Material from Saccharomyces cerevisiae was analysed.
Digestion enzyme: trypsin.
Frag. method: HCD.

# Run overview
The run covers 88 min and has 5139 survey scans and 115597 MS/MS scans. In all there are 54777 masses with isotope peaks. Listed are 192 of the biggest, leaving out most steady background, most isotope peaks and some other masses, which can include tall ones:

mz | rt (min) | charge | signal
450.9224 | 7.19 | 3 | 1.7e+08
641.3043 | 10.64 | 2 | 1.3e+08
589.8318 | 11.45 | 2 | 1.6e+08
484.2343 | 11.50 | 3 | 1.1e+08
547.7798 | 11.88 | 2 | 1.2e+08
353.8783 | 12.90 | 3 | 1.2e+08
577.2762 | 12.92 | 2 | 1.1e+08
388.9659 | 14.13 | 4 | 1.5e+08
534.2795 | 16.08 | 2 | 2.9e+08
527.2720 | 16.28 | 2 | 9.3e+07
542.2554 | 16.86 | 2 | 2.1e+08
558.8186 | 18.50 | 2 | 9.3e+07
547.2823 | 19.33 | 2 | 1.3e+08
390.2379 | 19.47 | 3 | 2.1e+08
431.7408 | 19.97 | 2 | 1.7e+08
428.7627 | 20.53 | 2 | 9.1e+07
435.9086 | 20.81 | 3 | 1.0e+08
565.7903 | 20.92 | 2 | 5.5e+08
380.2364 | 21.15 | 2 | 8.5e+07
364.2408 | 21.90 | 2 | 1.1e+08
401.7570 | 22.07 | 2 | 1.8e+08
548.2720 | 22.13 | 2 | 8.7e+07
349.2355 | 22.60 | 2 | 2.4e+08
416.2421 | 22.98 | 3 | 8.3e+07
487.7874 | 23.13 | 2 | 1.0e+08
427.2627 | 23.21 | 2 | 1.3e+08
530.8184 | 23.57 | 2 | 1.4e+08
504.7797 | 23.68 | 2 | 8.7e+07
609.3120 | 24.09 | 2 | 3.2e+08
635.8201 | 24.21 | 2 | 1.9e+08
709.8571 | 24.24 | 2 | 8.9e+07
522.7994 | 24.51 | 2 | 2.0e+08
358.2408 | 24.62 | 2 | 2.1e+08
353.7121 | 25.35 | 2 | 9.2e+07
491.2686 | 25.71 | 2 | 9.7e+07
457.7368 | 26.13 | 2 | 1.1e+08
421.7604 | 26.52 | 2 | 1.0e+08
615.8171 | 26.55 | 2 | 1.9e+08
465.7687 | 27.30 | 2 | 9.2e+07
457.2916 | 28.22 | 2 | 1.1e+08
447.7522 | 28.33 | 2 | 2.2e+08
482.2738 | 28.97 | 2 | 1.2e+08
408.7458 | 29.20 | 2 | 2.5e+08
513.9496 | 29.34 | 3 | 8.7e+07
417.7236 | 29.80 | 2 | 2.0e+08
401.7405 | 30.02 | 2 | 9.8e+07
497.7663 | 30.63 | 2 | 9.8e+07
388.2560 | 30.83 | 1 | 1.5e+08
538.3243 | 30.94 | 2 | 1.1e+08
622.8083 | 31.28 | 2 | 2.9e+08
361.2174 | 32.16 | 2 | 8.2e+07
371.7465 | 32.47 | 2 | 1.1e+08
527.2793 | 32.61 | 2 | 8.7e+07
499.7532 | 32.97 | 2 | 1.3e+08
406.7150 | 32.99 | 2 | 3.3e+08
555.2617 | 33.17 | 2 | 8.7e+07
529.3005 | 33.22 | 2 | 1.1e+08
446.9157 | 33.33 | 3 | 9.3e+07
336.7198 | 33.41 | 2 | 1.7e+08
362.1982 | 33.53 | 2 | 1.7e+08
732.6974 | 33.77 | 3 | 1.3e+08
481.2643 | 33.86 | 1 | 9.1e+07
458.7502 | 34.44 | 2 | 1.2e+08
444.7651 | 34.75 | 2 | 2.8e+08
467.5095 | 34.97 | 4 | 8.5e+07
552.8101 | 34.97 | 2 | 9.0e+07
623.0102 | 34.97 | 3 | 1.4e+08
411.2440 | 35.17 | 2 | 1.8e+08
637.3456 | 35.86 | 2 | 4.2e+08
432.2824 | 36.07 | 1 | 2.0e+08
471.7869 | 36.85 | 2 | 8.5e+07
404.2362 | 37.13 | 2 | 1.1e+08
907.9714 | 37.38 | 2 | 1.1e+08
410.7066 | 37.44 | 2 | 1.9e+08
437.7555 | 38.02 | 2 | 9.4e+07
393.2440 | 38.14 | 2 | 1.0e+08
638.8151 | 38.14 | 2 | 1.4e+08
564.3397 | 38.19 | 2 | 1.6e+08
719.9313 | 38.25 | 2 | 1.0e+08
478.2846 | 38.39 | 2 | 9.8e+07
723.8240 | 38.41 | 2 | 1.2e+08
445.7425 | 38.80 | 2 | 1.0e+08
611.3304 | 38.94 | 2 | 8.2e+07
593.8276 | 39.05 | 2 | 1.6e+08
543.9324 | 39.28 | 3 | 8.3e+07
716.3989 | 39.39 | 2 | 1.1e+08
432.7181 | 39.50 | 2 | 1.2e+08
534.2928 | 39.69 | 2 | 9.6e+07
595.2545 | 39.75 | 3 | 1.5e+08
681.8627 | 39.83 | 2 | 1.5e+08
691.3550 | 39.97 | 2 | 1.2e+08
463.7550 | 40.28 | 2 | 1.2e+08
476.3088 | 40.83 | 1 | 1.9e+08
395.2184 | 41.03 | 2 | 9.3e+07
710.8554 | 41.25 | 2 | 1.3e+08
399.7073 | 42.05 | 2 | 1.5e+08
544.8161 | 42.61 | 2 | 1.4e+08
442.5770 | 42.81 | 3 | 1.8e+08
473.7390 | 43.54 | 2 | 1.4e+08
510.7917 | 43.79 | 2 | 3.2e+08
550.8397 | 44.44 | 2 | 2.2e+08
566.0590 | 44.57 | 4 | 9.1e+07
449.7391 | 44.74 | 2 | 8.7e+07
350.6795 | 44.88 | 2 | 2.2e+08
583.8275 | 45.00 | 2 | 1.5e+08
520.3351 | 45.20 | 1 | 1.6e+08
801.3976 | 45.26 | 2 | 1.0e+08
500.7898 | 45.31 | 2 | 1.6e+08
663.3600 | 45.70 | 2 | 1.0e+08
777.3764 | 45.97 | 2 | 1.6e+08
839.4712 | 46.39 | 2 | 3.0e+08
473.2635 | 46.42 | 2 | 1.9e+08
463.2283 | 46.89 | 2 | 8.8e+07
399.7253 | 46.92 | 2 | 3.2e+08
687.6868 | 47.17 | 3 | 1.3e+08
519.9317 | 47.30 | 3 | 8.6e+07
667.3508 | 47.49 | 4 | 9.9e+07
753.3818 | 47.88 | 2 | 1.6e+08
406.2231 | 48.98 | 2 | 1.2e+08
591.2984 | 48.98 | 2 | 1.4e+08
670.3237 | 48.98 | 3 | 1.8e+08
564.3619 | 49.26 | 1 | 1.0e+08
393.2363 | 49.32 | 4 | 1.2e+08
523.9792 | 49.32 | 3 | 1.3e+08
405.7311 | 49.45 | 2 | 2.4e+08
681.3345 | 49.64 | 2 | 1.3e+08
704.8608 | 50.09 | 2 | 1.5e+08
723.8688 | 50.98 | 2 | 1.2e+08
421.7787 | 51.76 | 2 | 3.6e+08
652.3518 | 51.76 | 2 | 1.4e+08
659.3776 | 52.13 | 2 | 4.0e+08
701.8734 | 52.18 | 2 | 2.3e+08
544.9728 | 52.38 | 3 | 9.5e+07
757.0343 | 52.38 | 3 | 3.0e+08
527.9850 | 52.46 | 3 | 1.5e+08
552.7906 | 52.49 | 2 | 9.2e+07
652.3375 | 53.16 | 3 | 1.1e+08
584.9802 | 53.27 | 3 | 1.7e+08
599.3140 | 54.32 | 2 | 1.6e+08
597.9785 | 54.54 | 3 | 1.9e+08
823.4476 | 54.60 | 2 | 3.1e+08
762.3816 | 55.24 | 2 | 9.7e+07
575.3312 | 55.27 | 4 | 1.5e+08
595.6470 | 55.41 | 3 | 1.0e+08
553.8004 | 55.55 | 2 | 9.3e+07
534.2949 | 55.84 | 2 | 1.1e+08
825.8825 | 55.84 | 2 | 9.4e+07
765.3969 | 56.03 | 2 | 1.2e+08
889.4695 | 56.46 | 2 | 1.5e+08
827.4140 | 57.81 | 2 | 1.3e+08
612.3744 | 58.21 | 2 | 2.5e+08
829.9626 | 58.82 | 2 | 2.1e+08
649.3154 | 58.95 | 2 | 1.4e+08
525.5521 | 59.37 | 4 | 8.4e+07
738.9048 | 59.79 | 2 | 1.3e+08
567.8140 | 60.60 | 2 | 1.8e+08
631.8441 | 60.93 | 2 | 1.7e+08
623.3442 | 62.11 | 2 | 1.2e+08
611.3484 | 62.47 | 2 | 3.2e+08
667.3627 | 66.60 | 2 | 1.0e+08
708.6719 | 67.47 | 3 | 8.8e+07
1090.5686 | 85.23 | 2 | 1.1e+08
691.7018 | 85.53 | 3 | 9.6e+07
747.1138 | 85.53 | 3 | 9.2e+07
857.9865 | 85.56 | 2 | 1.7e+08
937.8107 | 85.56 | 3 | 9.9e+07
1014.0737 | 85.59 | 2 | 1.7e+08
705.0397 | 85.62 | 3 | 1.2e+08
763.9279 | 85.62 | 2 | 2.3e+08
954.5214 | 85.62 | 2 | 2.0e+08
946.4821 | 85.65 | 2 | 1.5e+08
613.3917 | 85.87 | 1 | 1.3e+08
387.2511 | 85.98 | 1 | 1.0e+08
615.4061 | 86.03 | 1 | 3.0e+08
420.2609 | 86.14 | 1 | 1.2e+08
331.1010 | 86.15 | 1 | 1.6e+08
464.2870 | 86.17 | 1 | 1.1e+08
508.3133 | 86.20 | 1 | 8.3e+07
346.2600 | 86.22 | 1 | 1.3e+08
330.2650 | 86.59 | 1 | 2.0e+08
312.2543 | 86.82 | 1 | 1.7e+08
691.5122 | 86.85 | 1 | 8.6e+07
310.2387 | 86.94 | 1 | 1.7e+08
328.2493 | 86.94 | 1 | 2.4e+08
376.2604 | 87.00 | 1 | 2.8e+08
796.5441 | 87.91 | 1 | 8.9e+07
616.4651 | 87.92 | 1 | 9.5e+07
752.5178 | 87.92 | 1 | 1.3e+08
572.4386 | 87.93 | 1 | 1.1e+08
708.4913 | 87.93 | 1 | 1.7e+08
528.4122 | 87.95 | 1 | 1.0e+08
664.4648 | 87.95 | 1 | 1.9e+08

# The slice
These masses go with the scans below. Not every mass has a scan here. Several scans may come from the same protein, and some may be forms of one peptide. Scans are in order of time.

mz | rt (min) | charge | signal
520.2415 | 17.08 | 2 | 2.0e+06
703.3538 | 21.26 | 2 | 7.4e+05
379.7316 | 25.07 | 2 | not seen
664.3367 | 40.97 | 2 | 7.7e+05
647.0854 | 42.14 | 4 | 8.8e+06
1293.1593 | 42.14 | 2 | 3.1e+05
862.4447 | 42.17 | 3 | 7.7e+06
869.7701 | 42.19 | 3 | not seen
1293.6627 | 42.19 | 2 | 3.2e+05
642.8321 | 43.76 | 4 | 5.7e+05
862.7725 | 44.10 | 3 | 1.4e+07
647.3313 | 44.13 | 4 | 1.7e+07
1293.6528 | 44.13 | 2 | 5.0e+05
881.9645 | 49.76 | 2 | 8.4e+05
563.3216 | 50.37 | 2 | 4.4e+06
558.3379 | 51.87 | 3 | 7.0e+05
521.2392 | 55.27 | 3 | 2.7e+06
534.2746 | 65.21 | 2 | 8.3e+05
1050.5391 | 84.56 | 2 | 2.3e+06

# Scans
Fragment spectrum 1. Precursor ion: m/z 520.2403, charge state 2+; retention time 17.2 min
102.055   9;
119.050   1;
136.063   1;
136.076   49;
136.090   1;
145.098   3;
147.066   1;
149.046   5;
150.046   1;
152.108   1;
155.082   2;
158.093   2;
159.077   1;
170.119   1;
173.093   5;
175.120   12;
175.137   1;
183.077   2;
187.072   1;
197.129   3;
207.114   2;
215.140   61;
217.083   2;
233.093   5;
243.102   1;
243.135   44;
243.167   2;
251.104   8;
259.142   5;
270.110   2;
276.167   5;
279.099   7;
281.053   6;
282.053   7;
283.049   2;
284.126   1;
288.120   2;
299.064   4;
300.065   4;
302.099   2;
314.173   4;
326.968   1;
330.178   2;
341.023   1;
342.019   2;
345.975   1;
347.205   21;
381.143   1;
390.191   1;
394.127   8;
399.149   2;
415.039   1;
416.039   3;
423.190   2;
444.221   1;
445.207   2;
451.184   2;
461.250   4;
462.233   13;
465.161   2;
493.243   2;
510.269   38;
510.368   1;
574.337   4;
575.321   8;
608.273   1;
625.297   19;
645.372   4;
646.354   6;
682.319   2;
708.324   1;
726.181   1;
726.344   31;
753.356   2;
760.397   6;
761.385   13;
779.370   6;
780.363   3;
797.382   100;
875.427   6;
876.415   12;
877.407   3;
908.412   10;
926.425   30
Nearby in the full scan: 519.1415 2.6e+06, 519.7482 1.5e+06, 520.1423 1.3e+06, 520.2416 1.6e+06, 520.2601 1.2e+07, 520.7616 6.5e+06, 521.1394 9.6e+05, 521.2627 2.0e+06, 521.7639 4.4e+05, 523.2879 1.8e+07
Peak identities:
175.12	y1+ +R
276.17	y2+ +T
347.21	y3+ +A
462.23	y4+ +N[Deamidated]
575.32	y5+ +L
646.35	y6+ +A
761.39	y7+ +D
876.42	y8+ +D
279.10	b2+ +YD
394.13	b3+ +D
465.16	b4+ +A
158.09	y1-NH3+
259.14	y2-NH3+
330.18	y3-NH3+
444.22	y4-H2O+
445.21	y4-NH3+
251.10	a2+
270.11	int(N[Deamidated]AT-H2O)
288.12	int(N[Deamidated]AT)
302.10	int(DDA)
136.08	immonium Y
Peptide candidates:
  YDDALN[Deamidated]ATR 99%

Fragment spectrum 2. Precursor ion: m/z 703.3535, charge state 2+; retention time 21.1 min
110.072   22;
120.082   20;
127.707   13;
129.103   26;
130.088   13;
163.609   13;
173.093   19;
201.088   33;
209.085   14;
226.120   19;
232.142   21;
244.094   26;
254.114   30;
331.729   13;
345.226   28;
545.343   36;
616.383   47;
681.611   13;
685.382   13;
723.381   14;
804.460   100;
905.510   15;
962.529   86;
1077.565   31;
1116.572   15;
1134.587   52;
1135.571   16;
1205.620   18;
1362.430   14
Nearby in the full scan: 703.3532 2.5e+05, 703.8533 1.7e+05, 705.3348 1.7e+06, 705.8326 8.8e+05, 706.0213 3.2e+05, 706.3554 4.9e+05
Peak identities:
232.14	y2+ +GR
345.23	y3+ +L
545.34	y5+ +TV
616.38	y6+ +A
804.46	y8+ +TS
905.51	y9+ +T
962.53	y10+ +G
1077.57	y11+ +D
1134.59	y12+ +G
1205.62	y13+ +A
201.09	b2+ +EA
1116.57	y12-H2O+
254.11	b3-H2O+
173.09	a2+
244.09	int(AGD)
Peptide candidates:
  EAAGDGTTSATVLGR 99%

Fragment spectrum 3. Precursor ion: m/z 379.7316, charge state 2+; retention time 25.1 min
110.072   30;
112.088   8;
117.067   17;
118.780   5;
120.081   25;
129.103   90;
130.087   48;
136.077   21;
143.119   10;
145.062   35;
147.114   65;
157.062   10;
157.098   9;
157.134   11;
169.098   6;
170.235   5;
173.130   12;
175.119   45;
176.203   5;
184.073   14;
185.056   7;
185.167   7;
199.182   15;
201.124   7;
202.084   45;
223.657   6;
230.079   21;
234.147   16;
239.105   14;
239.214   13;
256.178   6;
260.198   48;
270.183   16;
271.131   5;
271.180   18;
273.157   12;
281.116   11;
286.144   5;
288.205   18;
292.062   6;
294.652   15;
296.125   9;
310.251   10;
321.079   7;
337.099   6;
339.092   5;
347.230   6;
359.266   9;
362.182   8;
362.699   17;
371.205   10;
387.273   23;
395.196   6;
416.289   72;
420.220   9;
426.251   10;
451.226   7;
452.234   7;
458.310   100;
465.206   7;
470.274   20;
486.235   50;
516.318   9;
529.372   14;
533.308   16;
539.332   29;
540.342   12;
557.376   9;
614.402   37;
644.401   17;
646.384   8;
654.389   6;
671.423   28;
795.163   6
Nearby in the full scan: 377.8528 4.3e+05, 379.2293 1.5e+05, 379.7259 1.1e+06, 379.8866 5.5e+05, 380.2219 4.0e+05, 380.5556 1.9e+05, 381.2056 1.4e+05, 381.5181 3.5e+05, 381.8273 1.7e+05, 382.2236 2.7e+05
Peak identities:
175.12	y1+ +R
288.21	y2+ +I
387.27	y3+ +V
458.31	y4+ +A
557.38	y5+ +V
614.40	y6+ +G
671.42	y7+ +G
145.06	b2+ +SG
202.08	b3+ +G
271.18	y2-NH3+
654.39	y7-NH3+
184.07	b3-H2O+
117.07	a2+
270.18	int(VAV)
112.09	immonium R-NH3
Peptide candidates:
  SGGVAVIR 99%

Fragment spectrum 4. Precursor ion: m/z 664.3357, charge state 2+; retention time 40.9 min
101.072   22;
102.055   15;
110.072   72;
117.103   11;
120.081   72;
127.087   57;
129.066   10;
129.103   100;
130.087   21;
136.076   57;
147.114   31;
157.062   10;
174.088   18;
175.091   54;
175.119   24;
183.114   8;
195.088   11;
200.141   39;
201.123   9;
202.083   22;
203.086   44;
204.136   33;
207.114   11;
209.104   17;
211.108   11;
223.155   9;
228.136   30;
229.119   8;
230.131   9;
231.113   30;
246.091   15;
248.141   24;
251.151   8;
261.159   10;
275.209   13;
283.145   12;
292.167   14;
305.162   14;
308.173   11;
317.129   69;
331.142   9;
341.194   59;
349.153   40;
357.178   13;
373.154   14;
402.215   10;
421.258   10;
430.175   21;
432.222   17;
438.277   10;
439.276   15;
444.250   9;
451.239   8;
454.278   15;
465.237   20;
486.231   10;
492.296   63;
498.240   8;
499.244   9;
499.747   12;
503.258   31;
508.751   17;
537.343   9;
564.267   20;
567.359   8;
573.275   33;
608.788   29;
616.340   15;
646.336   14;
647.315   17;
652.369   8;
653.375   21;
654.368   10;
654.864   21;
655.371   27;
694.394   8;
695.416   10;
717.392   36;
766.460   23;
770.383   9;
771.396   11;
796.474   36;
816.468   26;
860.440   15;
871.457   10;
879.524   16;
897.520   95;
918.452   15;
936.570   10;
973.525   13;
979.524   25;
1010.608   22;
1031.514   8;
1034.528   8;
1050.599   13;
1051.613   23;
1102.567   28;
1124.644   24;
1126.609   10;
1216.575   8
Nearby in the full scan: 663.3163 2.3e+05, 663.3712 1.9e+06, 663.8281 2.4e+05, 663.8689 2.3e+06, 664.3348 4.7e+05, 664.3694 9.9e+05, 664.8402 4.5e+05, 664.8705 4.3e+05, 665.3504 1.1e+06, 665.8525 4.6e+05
Peak identities:
147.11	y1+ +K
261.16	y2+ +N
432.22	y4+ +GN
503.26	y5+ +A
616.34	y6+ +I
717.39	y7+ +T
816.47	y8+ +V
979.52	y9+ +Y
1126.61	y10+ +F
202.08	b2+ +NS
349.15	b3+ +F
129.10	y1-H2O+
130.09	y1-NH3+
486.23	y5-NH3+
331.14	b3-H2O+
174.09	a2+
120.08	immonium F
136.08	immonium Y
Peptide candidates:
  NSFYVTIAGNNK 90%

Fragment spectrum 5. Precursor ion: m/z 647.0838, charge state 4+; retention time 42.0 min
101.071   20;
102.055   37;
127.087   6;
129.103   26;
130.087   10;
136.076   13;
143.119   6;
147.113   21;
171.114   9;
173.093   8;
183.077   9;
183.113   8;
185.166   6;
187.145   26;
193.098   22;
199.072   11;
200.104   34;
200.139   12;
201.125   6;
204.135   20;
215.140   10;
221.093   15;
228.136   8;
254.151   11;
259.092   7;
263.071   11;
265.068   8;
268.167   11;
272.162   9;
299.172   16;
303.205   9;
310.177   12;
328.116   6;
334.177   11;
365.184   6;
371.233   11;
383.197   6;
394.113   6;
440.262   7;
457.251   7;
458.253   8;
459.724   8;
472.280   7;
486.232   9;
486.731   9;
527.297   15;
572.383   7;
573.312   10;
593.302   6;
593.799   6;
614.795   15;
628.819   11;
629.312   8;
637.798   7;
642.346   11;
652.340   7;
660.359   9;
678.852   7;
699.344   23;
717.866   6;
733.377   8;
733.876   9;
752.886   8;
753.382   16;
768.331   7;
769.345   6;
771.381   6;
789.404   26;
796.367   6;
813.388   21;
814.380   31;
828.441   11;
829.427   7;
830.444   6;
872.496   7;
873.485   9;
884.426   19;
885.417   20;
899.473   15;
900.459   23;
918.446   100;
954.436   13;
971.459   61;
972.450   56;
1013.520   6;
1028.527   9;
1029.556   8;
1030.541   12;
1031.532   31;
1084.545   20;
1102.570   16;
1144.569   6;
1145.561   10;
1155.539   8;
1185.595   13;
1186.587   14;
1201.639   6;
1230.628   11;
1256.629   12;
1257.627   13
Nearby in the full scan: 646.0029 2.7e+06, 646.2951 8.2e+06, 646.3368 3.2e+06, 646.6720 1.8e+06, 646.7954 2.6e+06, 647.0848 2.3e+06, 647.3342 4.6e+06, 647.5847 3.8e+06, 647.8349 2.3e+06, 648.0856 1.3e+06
Peak identities:
147.11	y1+ +K
204.14	y2+ +G
303.21	y3+ +V
440.26	y4+ +H
527.30	y5+ +S
699.34	y7+ +GD
813.39	y8+ +N
884.43	y9+ +A
971.46	y10+ +S
486.23	y10++
1084.55	y11+ +I
1185.60	y12+ +T
593.30	y12++
1256.63	y13+ +A
628.82	y13++
371.23	b3+ +KEI
472.28	b4+ +T
660.36	b6+ +TS
789.40	b7+ +E
918.45	b8+ +E
459.72	b8++
1031.53	b9+ +I
1102.57	b10+ +A
1230.63	b11+ +Q
129.10	y1-H2O+
130.09	y1-NH3+
796.37	y8-NH3+
954.44	y10-NH3+
733.38	y15-H2O++
733.88	y15-NH3++
642.35	b6-H2O+
1013.52	b9-H2O+
143.12	int(VA-CO)
171.11	int(VA)
173.09	int(AT)
183.11	int(IS-H2O)
187.15	int(IT-CO)
200.10	int(AQ)
200.14	int(QV-CO)
201.13	int(IS)
215.14	int(IT)
228.14	int(QV)
254.15	int(VAT-H2O)
259.09	int(EE)
272.16	int(VAT)
299.17	int(AQV)
101.07	immonium Q
102.06	immonium E
486.73	y10++ isotope
593.80	y12++ isotope
1257.63	y13+ isotope
Peptide candidates:
  KEITTSEEIAQVATISANGDSHVGK 99%

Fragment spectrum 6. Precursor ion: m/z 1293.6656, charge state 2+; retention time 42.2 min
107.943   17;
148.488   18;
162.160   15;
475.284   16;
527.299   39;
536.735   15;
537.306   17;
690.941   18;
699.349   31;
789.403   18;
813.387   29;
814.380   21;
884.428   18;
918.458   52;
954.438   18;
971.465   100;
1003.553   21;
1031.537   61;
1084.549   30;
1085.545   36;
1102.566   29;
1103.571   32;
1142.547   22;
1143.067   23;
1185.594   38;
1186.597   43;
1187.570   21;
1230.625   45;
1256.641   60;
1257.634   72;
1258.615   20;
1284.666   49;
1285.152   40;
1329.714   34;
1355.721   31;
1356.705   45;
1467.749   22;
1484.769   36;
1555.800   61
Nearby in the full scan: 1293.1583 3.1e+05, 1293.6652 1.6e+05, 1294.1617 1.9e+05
Peak identities:
527.30	y5+
699.35	y7+ +GD
813.39	y8+ +N
884.43	y9+ +A
971.47	y10+ +S
1084.55	y11+ +I
1185.59	y12+ +T
1256.64	y13+ +A
1355.72	y14+ +V
789.40	b7+
918.46	b8+ +E
1031.54	b9+ +I
1102.57	b10+ +A
1230.63	b11+ +Q
1329.71	b12+ +V
954.44	y10-NH3+
1085.55	b10-NH3+
1484.77	b14-NH3+
1284.67	p-NH3++
1103.57	b10+ isotope
1186.60	y12+ isotope
1257.63	y13+ isotope
Peptide candidates:
  KEITTSEEIAQVATISANGDSHVGK via the M+1 peak 99%

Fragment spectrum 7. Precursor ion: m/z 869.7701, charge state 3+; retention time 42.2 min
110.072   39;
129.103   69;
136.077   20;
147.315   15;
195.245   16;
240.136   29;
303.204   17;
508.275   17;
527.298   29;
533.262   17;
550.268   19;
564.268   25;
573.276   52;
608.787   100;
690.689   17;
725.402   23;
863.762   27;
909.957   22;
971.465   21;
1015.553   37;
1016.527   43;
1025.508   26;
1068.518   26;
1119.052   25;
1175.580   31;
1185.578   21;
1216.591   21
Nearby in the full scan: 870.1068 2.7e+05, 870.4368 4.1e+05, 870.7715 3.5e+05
Peak identities:
303.20	y3+ +VGK
527.30	y5+ +SH
971.47	y10+
1185.58	y12+ +TI
909.96	y18++
1068.52	y21++ +TSE
1119.05	y22++ +T
1175.58	y23++ +I
129.10	y1-H2O+
240.14	b2-H2O+
863.76	p-H2O+++
110.07	immonium H
Peptide candidates:
  KEITTSEEIAQVATISANGDSHVGK and a sodium ion in place of a proton (+21.982 Da), position not fixed by the fragments 40%

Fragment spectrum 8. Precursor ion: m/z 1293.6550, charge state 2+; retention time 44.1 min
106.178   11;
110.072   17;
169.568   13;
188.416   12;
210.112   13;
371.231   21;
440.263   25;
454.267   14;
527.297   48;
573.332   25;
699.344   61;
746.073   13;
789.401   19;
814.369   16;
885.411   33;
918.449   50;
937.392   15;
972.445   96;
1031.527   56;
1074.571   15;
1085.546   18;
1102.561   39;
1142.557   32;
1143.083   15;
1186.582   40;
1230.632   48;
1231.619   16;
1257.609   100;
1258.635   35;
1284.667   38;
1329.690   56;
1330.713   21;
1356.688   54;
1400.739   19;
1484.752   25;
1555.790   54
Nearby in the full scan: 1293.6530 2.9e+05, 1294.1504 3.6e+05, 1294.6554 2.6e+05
Relative to scan 5, the neutral mass is about 0.99 Da heavier. Recurring here: that scan's b7+, b8+, b9+, b10+, b11+, y4+, y5+ and y7+. Shifted by that mass: scan 5's y8+ to 814.37, y9+ to 885.41, y10+ to 972.45, y12+ to 1186.58, y13+ to 1257.61.
Peak identities:
440.26	y4+
527.30	y5+ +S
699.34	y7+ +GD
814.37	y8+ +N[Deamidated]
885.41	y9+ +A
972.45	y10+ +S
1186.58	y12+ +TI
1257.61	y13+ +A
1356.69	y14+ +V
1484.75	y15+ +Q
1555.79	y16+ +A
371.23	b3+ +KEI
573.33	b5+ +TT
789.40	b7+ +SE
918.45	b8+ +E
1031.53	b9+ +I
1102.56	b10+ +A
1230.63	b11+ +Q
1329.69	b12+ +V
1400.74	b13+ +A
1142.56	b22++
454.27	b4-H2O+
1085.55	b10-NH3+
1074.57	a10+
1284.67	p-H2O++
110.07	immonium H
Peptide candidates:
  KEITTSEEIAQVATISAN[Deamidated]GDSHVGK 99%

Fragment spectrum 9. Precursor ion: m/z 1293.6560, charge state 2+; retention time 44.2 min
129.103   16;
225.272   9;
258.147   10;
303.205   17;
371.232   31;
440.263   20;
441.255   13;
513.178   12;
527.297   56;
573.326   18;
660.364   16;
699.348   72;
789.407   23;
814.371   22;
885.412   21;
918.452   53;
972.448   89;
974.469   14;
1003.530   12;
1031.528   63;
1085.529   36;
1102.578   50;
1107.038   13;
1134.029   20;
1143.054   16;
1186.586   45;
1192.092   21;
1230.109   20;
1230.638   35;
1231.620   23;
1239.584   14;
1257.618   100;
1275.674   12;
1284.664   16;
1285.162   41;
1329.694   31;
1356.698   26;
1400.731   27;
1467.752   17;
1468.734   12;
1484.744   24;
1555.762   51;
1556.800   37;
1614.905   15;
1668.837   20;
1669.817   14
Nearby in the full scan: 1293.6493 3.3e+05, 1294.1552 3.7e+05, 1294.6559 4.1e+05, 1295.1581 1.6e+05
The same precursor as scan 8 and at about the same time. The peaks in common include that scan's y8+, y9+, y10+, y12+, y13+, y14+, y15+ and y16+.
Peak identities:
303.21	y3+ +VGK
440.26	y4+ +H
527.30	y5+ +S
699.35	y7+ +GD
814.37	y8+ +N[Deamidated]
885.41	y9+ +A
972.45	y10+ +S
1085.53	y11+ +I
1186.59	y12+ +T
1257.62	y13+ +A
1356.70	y14+ +V
1484.74	y15+ +Q
1555.76	y16+ +A
1668.84	y17+ +I
258.15	b2+ +KE
371.23	b3+ +I
573.33	b5+ +TT
660.36	b6+ +S
789.41	b7+ +E
918.45	b8+ +E
1031.53	b9+ +I
1102.58	b10+ +A
1230.64	b11+ +Q
1329.69	b12+ +V
1400.73	b13+ +A
1192.09	b23++
129.10	y1-H2O+
1239.58	y13-H2O+
1134.03	b22-NH3++
1284.66	p-H2O++
1285.16	p-NH3++
Peptide candidates:
  KEITTSEEIAQVATISAN[Deamidated]GDSHVGK 99%

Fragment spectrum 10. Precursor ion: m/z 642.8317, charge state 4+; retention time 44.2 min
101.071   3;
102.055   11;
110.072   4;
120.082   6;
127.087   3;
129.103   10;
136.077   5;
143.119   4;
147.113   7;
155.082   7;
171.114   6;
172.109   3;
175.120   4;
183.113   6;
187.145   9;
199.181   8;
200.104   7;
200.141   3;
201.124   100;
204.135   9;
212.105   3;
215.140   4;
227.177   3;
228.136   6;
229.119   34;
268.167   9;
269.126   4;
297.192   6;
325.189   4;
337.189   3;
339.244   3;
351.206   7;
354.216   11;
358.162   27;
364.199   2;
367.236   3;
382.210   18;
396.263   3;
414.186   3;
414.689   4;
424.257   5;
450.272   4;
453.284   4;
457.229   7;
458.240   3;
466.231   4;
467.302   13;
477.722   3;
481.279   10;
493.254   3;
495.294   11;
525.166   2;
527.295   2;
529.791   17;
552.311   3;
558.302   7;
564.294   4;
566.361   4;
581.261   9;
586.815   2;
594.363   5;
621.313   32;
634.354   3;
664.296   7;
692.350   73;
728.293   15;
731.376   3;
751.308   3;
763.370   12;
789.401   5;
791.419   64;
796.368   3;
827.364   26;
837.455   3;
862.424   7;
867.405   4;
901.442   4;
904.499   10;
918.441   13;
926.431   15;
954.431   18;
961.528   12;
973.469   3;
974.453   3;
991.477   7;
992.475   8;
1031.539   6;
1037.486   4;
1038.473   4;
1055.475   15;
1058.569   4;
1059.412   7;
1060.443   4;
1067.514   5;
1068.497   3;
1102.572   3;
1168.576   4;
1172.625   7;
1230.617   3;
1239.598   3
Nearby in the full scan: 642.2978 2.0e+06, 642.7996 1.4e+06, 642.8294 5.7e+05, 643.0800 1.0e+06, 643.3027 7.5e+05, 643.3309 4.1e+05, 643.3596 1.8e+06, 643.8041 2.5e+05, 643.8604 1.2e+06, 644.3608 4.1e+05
Against scan 5, the neutral mass is about 17.01 Da lighter. The peaks in common include that scan's b7+, b8+, b9+, b10+, b11+, y1+, y2+ and y5+. Shifted by that mass, divided by the ion's charge: that scan's y8+ to 796.37, y9+ to 867.41, y10+ to 954.43, y10++ to 477.72, y11+ to 1067.51.
Peak identities:
147.11	y1+ +K
204.14	y2+ +G
527.30	y5+ +SHV
796.37	y8+ +N[Ammonia-loss]GD
867.41	y9+ +A
954.43	y10+ +S
477.72	y10++
1067.51	y11+ +I
1168.58	y12+ +T
1239.60	y13+ +A
789.40	b7+
918.44	b8+ +E
1031.54	b9+ +I
1102.57	b10+ +A
1230.62	b11+ +Q
129.10	y1-H2O+
692.35	b13-NH3++
101.07	immonium Q
102.06	immonium E
110.07	immonium H
Peptide candidates:
  KEITTSEEIAQVATISAN[Ammonia-loss]GDSHVGK 70%

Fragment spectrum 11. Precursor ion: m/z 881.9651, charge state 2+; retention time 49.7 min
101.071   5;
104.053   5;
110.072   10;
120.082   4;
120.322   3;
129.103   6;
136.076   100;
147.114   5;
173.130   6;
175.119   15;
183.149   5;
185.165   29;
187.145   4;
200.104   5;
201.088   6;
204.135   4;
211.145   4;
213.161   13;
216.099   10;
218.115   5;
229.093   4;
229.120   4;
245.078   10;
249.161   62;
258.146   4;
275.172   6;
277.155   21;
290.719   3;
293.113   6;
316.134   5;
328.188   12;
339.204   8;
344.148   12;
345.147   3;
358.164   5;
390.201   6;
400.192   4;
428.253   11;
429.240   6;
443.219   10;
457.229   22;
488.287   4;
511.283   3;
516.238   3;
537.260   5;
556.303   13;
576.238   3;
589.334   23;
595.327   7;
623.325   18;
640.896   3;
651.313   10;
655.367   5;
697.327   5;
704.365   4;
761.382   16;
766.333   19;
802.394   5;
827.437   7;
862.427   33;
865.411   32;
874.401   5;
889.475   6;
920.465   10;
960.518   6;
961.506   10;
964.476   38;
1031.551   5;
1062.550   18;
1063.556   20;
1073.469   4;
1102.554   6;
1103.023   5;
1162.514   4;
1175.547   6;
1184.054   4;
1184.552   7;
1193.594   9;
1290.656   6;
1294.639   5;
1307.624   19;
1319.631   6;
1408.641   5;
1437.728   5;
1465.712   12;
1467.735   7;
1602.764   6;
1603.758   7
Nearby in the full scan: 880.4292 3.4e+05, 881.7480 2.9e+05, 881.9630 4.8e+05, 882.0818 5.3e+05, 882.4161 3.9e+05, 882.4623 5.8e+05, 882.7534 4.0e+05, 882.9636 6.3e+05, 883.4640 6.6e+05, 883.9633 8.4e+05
Peak identities:
147.11	y1+ +K
275.17	y2+ +Q
390.20	y3+ +D
537.26	y4+ +F
651.31	y5+ +N
766.33	y6+ +D
865.41	y7+ +V
964.48	y8+ +V
1063.56	y9+ +V
1307.62	y11+ +DE
129.10	y1-H2O+
258.15	y2-NH3+
1175.55	y10-NH3+
101.07	immonium Q
120.08	immonium F
Peptide candidates:
  SRVLDEVVVDNFDQK 90%

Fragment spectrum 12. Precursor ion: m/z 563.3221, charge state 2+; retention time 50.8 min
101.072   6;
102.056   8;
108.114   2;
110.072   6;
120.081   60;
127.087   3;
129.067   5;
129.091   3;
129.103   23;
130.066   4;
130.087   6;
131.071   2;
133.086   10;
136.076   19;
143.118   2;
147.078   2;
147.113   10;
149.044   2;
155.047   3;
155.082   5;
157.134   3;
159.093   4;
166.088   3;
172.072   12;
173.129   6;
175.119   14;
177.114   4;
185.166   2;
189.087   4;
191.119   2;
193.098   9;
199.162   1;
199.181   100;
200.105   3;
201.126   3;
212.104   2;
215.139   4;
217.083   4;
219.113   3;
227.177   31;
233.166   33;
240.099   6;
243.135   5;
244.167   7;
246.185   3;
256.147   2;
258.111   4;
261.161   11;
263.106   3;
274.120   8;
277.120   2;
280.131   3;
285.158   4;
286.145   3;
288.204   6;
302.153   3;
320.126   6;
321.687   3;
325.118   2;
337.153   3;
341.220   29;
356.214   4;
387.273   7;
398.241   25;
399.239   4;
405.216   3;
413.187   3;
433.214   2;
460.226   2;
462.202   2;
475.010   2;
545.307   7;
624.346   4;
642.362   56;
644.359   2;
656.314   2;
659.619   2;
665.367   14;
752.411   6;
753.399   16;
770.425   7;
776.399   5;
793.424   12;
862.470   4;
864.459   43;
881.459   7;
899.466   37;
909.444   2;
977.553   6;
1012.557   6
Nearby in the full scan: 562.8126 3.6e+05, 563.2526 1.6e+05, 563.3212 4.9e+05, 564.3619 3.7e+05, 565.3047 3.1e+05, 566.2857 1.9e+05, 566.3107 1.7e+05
Peak identities:
147.11	y1+ +K
244.17	y2+ +P
341.22	y3+ +P
398.24	y4+ +G
545.31	y5+ +F
642.36	y6+ +P
321.69	y6++
770.43	y7+ +Q
899.47	y8+ +E
1012.56	y9+ +I
227.18	b2+ +LI
356.21	b3+ +E
129.10	y1-H2O+
130.09	y1-NH3+
753.40	y7-NH3+
881.46	y8-H2O+
864.46	b8-H2O+
199.18	a2+
127.09	int(GP-CO)
155.08	int(GP)
215.14	int(IE-CO)
240.10	int(EQ-H2O)
243.14	int(IE)
258.11	int(EQ)
302.15	int(PFG)
101.07	immonium Q
102.06	immonium E
120.08	immonium F
Peptide candidates:
  LIEQPFGPPK 99%

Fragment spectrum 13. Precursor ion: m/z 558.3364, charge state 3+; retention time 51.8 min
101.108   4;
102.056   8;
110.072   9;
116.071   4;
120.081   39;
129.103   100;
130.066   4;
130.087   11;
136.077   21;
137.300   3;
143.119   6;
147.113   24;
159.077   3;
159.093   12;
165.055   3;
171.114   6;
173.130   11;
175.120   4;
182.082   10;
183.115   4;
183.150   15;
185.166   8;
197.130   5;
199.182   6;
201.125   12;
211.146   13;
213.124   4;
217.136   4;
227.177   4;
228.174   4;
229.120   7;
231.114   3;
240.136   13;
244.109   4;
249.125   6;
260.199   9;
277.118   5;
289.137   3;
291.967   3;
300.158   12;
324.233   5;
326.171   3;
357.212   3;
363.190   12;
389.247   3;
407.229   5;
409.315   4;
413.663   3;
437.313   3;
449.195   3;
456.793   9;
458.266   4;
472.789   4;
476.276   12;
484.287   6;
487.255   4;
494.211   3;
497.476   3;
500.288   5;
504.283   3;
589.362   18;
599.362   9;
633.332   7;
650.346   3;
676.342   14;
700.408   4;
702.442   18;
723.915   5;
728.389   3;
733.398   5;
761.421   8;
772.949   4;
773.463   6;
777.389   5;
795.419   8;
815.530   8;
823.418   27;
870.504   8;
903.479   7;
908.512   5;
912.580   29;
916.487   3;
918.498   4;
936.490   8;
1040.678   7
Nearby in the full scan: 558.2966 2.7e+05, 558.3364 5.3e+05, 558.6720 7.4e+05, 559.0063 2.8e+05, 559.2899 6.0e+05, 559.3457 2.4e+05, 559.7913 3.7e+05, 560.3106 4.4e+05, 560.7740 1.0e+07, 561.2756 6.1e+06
Peak identities:
147.11	y1+ +K
363.19	y3+ +SE
476.28	y4+ +L
589.36	y5+ +L
702.44	y6+ +L
815.53	y7+ +L
912.58	y8+ +P
456.79	y8++
1040.68	y9+ +K
772.95	y13++
228.17	b2+ +KV
357.21	b3+ +E
504.28	b4+ +F
633.33	b5+ +E
761.42	b6+ +K
599.36	b10++
129.10	y1-H2O+
130.09	y1-NH3+
130.07	y2-NH3++
458.27	y4-H2O+
211.15	b2-NH3+
487.26	b4-NH3+
101.11	a1+
437.31	int(PLLL)
102.06	immonium E
120.08	immonium F
Peptide candidates:
  KVEFEKPLLLLSEK 99%

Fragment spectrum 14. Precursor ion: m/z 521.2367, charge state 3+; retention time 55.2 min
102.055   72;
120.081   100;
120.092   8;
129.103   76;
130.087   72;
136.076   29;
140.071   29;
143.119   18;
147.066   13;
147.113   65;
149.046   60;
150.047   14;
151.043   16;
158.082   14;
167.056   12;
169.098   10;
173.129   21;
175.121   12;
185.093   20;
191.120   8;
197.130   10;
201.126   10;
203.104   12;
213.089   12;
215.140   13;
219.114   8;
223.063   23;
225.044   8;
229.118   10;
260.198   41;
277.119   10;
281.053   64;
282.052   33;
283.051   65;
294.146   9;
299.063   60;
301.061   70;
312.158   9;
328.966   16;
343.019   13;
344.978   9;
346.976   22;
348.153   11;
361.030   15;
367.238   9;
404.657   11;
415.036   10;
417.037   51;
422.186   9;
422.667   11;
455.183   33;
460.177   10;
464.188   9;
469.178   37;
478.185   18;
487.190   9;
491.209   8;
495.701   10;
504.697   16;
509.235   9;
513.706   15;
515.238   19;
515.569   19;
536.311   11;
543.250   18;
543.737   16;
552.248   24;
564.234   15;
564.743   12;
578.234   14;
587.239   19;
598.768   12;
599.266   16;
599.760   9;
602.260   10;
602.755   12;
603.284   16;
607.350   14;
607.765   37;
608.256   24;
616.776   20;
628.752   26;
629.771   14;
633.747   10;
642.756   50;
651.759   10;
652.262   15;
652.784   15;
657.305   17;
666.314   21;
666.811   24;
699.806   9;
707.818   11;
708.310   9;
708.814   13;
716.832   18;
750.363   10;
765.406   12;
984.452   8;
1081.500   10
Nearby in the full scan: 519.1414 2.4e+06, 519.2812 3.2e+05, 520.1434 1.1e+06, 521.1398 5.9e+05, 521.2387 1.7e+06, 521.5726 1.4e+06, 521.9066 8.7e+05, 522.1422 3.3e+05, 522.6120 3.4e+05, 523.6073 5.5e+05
Peak identities:
147.11	y1+ +K
260.20	y2+ +L
536.31	y4+ +FE
607.35	y5+ +A
552.25	y9++
616.78	y10++ +E
666.31	y11++ +V
716.83	y12++ +T
129.10	y1-H2O+
130.09	y1-NH3+
543.25	y9-H2O++
543.74	y9-NH3++
607.77	y10-H2O++
608.26	y10-NH3++
657.31	y11-H2O++
213.09	b2-H2O+
312.16	b3-H2O+
102.06	a1+
203.10	a2+
515.24	p-H2O+++
515.57	p-NH3+++
120.08	immonium F
666.81	y11++ isotope
Peptide candidates:
  ETVELESEAFELK with a calcium ion in place of two protons (+37.947 Da); the site is not settled 90%

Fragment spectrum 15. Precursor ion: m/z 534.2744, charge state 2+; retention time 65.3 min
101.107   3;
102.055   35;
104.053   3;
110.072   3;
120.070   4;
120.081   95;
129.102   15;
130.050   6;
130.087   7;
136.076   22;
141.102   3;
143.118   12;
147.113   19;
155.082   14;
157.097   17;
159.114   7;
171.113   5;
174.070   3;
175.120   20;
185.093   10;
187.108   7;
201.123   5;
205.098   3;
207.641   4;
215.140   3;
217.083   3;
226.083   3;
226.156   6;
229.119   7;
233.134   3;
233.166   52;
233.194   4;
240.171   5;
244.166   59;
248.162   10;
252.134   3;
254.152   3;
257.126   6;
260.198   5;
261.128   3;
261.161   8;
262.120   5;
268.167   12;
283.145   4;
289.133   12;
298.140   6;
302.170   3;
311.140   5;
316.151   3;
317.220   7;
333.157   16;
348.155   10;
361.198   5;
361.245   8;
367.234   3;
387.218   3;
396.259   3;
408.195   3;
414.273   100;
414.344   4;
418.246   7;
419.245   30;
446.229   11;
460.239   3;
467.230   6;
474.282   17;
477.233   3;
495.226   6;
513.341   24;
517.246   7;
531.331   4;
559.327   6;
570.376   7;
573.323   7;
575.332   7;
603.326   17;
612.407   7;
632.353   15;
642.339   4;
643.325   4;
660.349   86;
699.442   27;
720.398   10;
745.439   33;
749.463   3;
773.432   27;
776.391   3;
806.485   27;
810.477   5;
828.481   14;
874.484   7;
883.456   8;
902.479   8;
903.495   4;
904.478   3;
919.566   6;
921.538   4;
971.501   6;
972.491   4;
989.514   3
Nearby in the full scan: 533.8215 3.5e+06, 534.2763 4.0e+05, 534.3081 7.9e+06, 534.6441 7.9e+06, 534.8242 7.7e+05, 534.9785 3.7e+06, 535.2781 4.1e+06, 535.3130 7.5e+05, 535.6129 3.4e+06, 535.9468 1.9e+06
Peak identities:
147.11	y1+ +K
244.17	y2+ +P
460.24	y4+ +TD
573.32	y5+ +I
720.40	y6+ +F
883.46	y7+ +Y
185.09	b2+ +SP
348.16	b3+ +Y
495.23	b4+ +F
129.10	y1-H2O+
130.09	y1-NH3+
226.16	y2-H2O+
157.10	a2+
467.23	a4+
408.20	int(PYF)
477.23	int(FITD)
101.11	immonium K
120.08	immonium F
136.08	immonium Y
Peptide candidates:
  SPYFITDPK 80%

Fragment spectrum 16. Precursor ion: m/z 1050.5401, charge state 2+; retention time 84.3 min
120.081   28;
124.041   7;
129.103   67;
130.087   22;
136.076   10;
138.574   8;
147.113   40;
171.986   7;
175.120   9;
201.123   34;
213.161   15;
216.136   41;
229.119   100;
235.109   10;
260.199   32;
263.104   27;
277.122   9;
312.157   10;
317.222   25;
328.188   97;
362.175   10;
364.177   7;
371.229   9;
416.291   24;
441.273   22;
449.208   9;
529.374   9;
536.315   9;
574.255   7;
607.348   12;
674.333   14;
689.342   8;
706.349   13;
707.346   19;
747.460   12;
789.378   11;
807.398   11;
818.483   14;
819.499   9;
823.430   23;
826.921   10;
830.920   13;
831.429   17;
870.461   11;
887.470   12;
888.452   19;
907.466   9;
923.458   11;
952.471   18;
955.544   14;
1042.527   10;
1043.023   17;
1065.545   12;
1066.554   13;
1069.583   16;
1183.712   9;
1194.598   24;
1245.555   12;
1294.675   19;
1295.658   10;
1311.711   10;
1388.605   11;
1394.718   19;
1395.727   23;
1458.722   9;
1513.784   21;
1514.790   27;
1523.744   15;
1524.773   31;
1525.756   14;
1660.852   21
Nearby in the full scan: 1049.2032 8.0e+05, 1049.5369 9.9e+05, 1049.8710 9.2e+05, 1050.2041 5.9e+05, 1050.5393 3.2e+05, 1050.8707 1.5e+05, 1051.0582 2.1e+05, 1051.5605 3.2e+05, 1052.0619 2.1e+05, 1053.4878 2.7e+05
Relative to scan 14, this peptide measures about 538.38 Da heavier. The peaks in common include that scan's y1+, y2+, y4+ and y5+.
Peak identities:
147.11	y1+ +K
260.20	y2+ +L
536.32	y4+ +FE
607.35	y5+ +A
823.43	y7+ +SE
952.47	y8+ +E
1065.55	y9+ +L
1194.60	y10+ +E
1394.72	y12+ +TV
1523.74	y13+ +E
263.10	b2+ +FD
362.18	b3+ +V
449.21	b4+ +S
706.35	b6+ +KE
807.40	b7+ +T
129.10	y1-H2O+
130.09	y1-NH3+
371.23	y3-H2O+
689.34	y12-NH3++
789.38	b7-H2O+
888.45	b8-H2O+
674.33	b12-NH3++
235.11	a2+
120.08	immonium F
1066.55	y9+ isotope
1395.73	y12+ isotope
Peptide candidates:
  FDVSKETVELESEAFELK 90%

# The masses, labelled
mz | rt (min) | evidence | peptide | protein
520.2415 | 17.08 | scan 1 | YDDALN[Deamidated]ATR | HSP60
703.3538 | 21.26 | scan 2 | EAAGDGTTSATVLGR | HSP60
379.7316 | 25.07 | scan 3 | SGGVAVIR | HSP60
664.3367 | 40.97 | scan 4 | NSFYVTIAGNNK | YIM1
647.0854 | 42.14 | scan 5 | KEITTSEEIAQVATISANGDSHVGK | HSP60
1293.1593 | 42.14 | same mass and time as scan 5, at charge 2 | KEITTSEEIAQVATISANGDSHVGK | HSP60
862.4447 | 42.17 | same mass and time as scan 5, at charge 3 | KEITTSEEIAQVATISANGDSHVGK | HSP60
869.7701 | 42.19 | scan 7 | KEITTSEEIAQVATISANGDSHVGK with a sodium ion in place of a proton (+21.982 Da); the site is not settled (only a guess) | HSP60, if the peptide is right
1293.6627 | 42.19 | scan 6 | KEITTSEEIAQVATISANGDSHVGK via the M+1 peak | HSP60
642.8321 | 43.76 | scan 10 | KEITTSEEIAQVATISAN[Ammonia-loss]GDSHVGK (uncertain) | HSP60, if the peptide is right
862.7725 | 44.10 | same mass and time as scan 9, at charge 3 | KEITTSEEIAQVATISAN[Deamidated]GDSHVGK | HSP60
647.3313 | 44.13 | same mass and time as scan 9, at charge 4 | KEITTSEEIAQVATISAN[Deamidated]GDSHVGK | HSP60
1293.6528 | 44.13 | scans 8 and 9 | KEITTSEEIAQVATISAN[Deamidated]GDSHVGK | HSP60
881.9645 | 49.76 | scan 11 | SRVLDEVVVDNFDQK | HSP60
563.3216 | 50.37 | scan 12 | LIEQPFGPPK | HSP60
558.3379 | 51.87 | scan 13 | KVEFEKPLLLLSEK | HSP60
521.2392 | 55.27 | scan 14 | ETVELESEAFELK plus a calcium ion in place of two protons (+37.947 Da), site not determined | ATP4
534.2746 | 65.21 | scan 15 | SPYFITDPK (uncertain) | HSP60, if the peptide is right
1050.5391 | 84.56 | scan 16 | FDVSKETVELESEAFELK | ATP4

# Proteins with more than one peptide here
- Scans 1, 2, 3, 5, 6, 8, 9, 11, 12 and 13: 7 peptides of Heat shock protein 60, mitochondrial (HSP60, P19882). These scans cover residues 60-69, 104-118, 157-181, 233-246, 395-402, 418-426 and 445-459 of its 572 residues. Scans 7, 10 and 15 may belong here too.
- Scans 14 and 16: 2 peptides of ATP synthase subunit 4, mitochondrial (ATP4, P05626). These scans cover residues 159-176 of its 244 residues.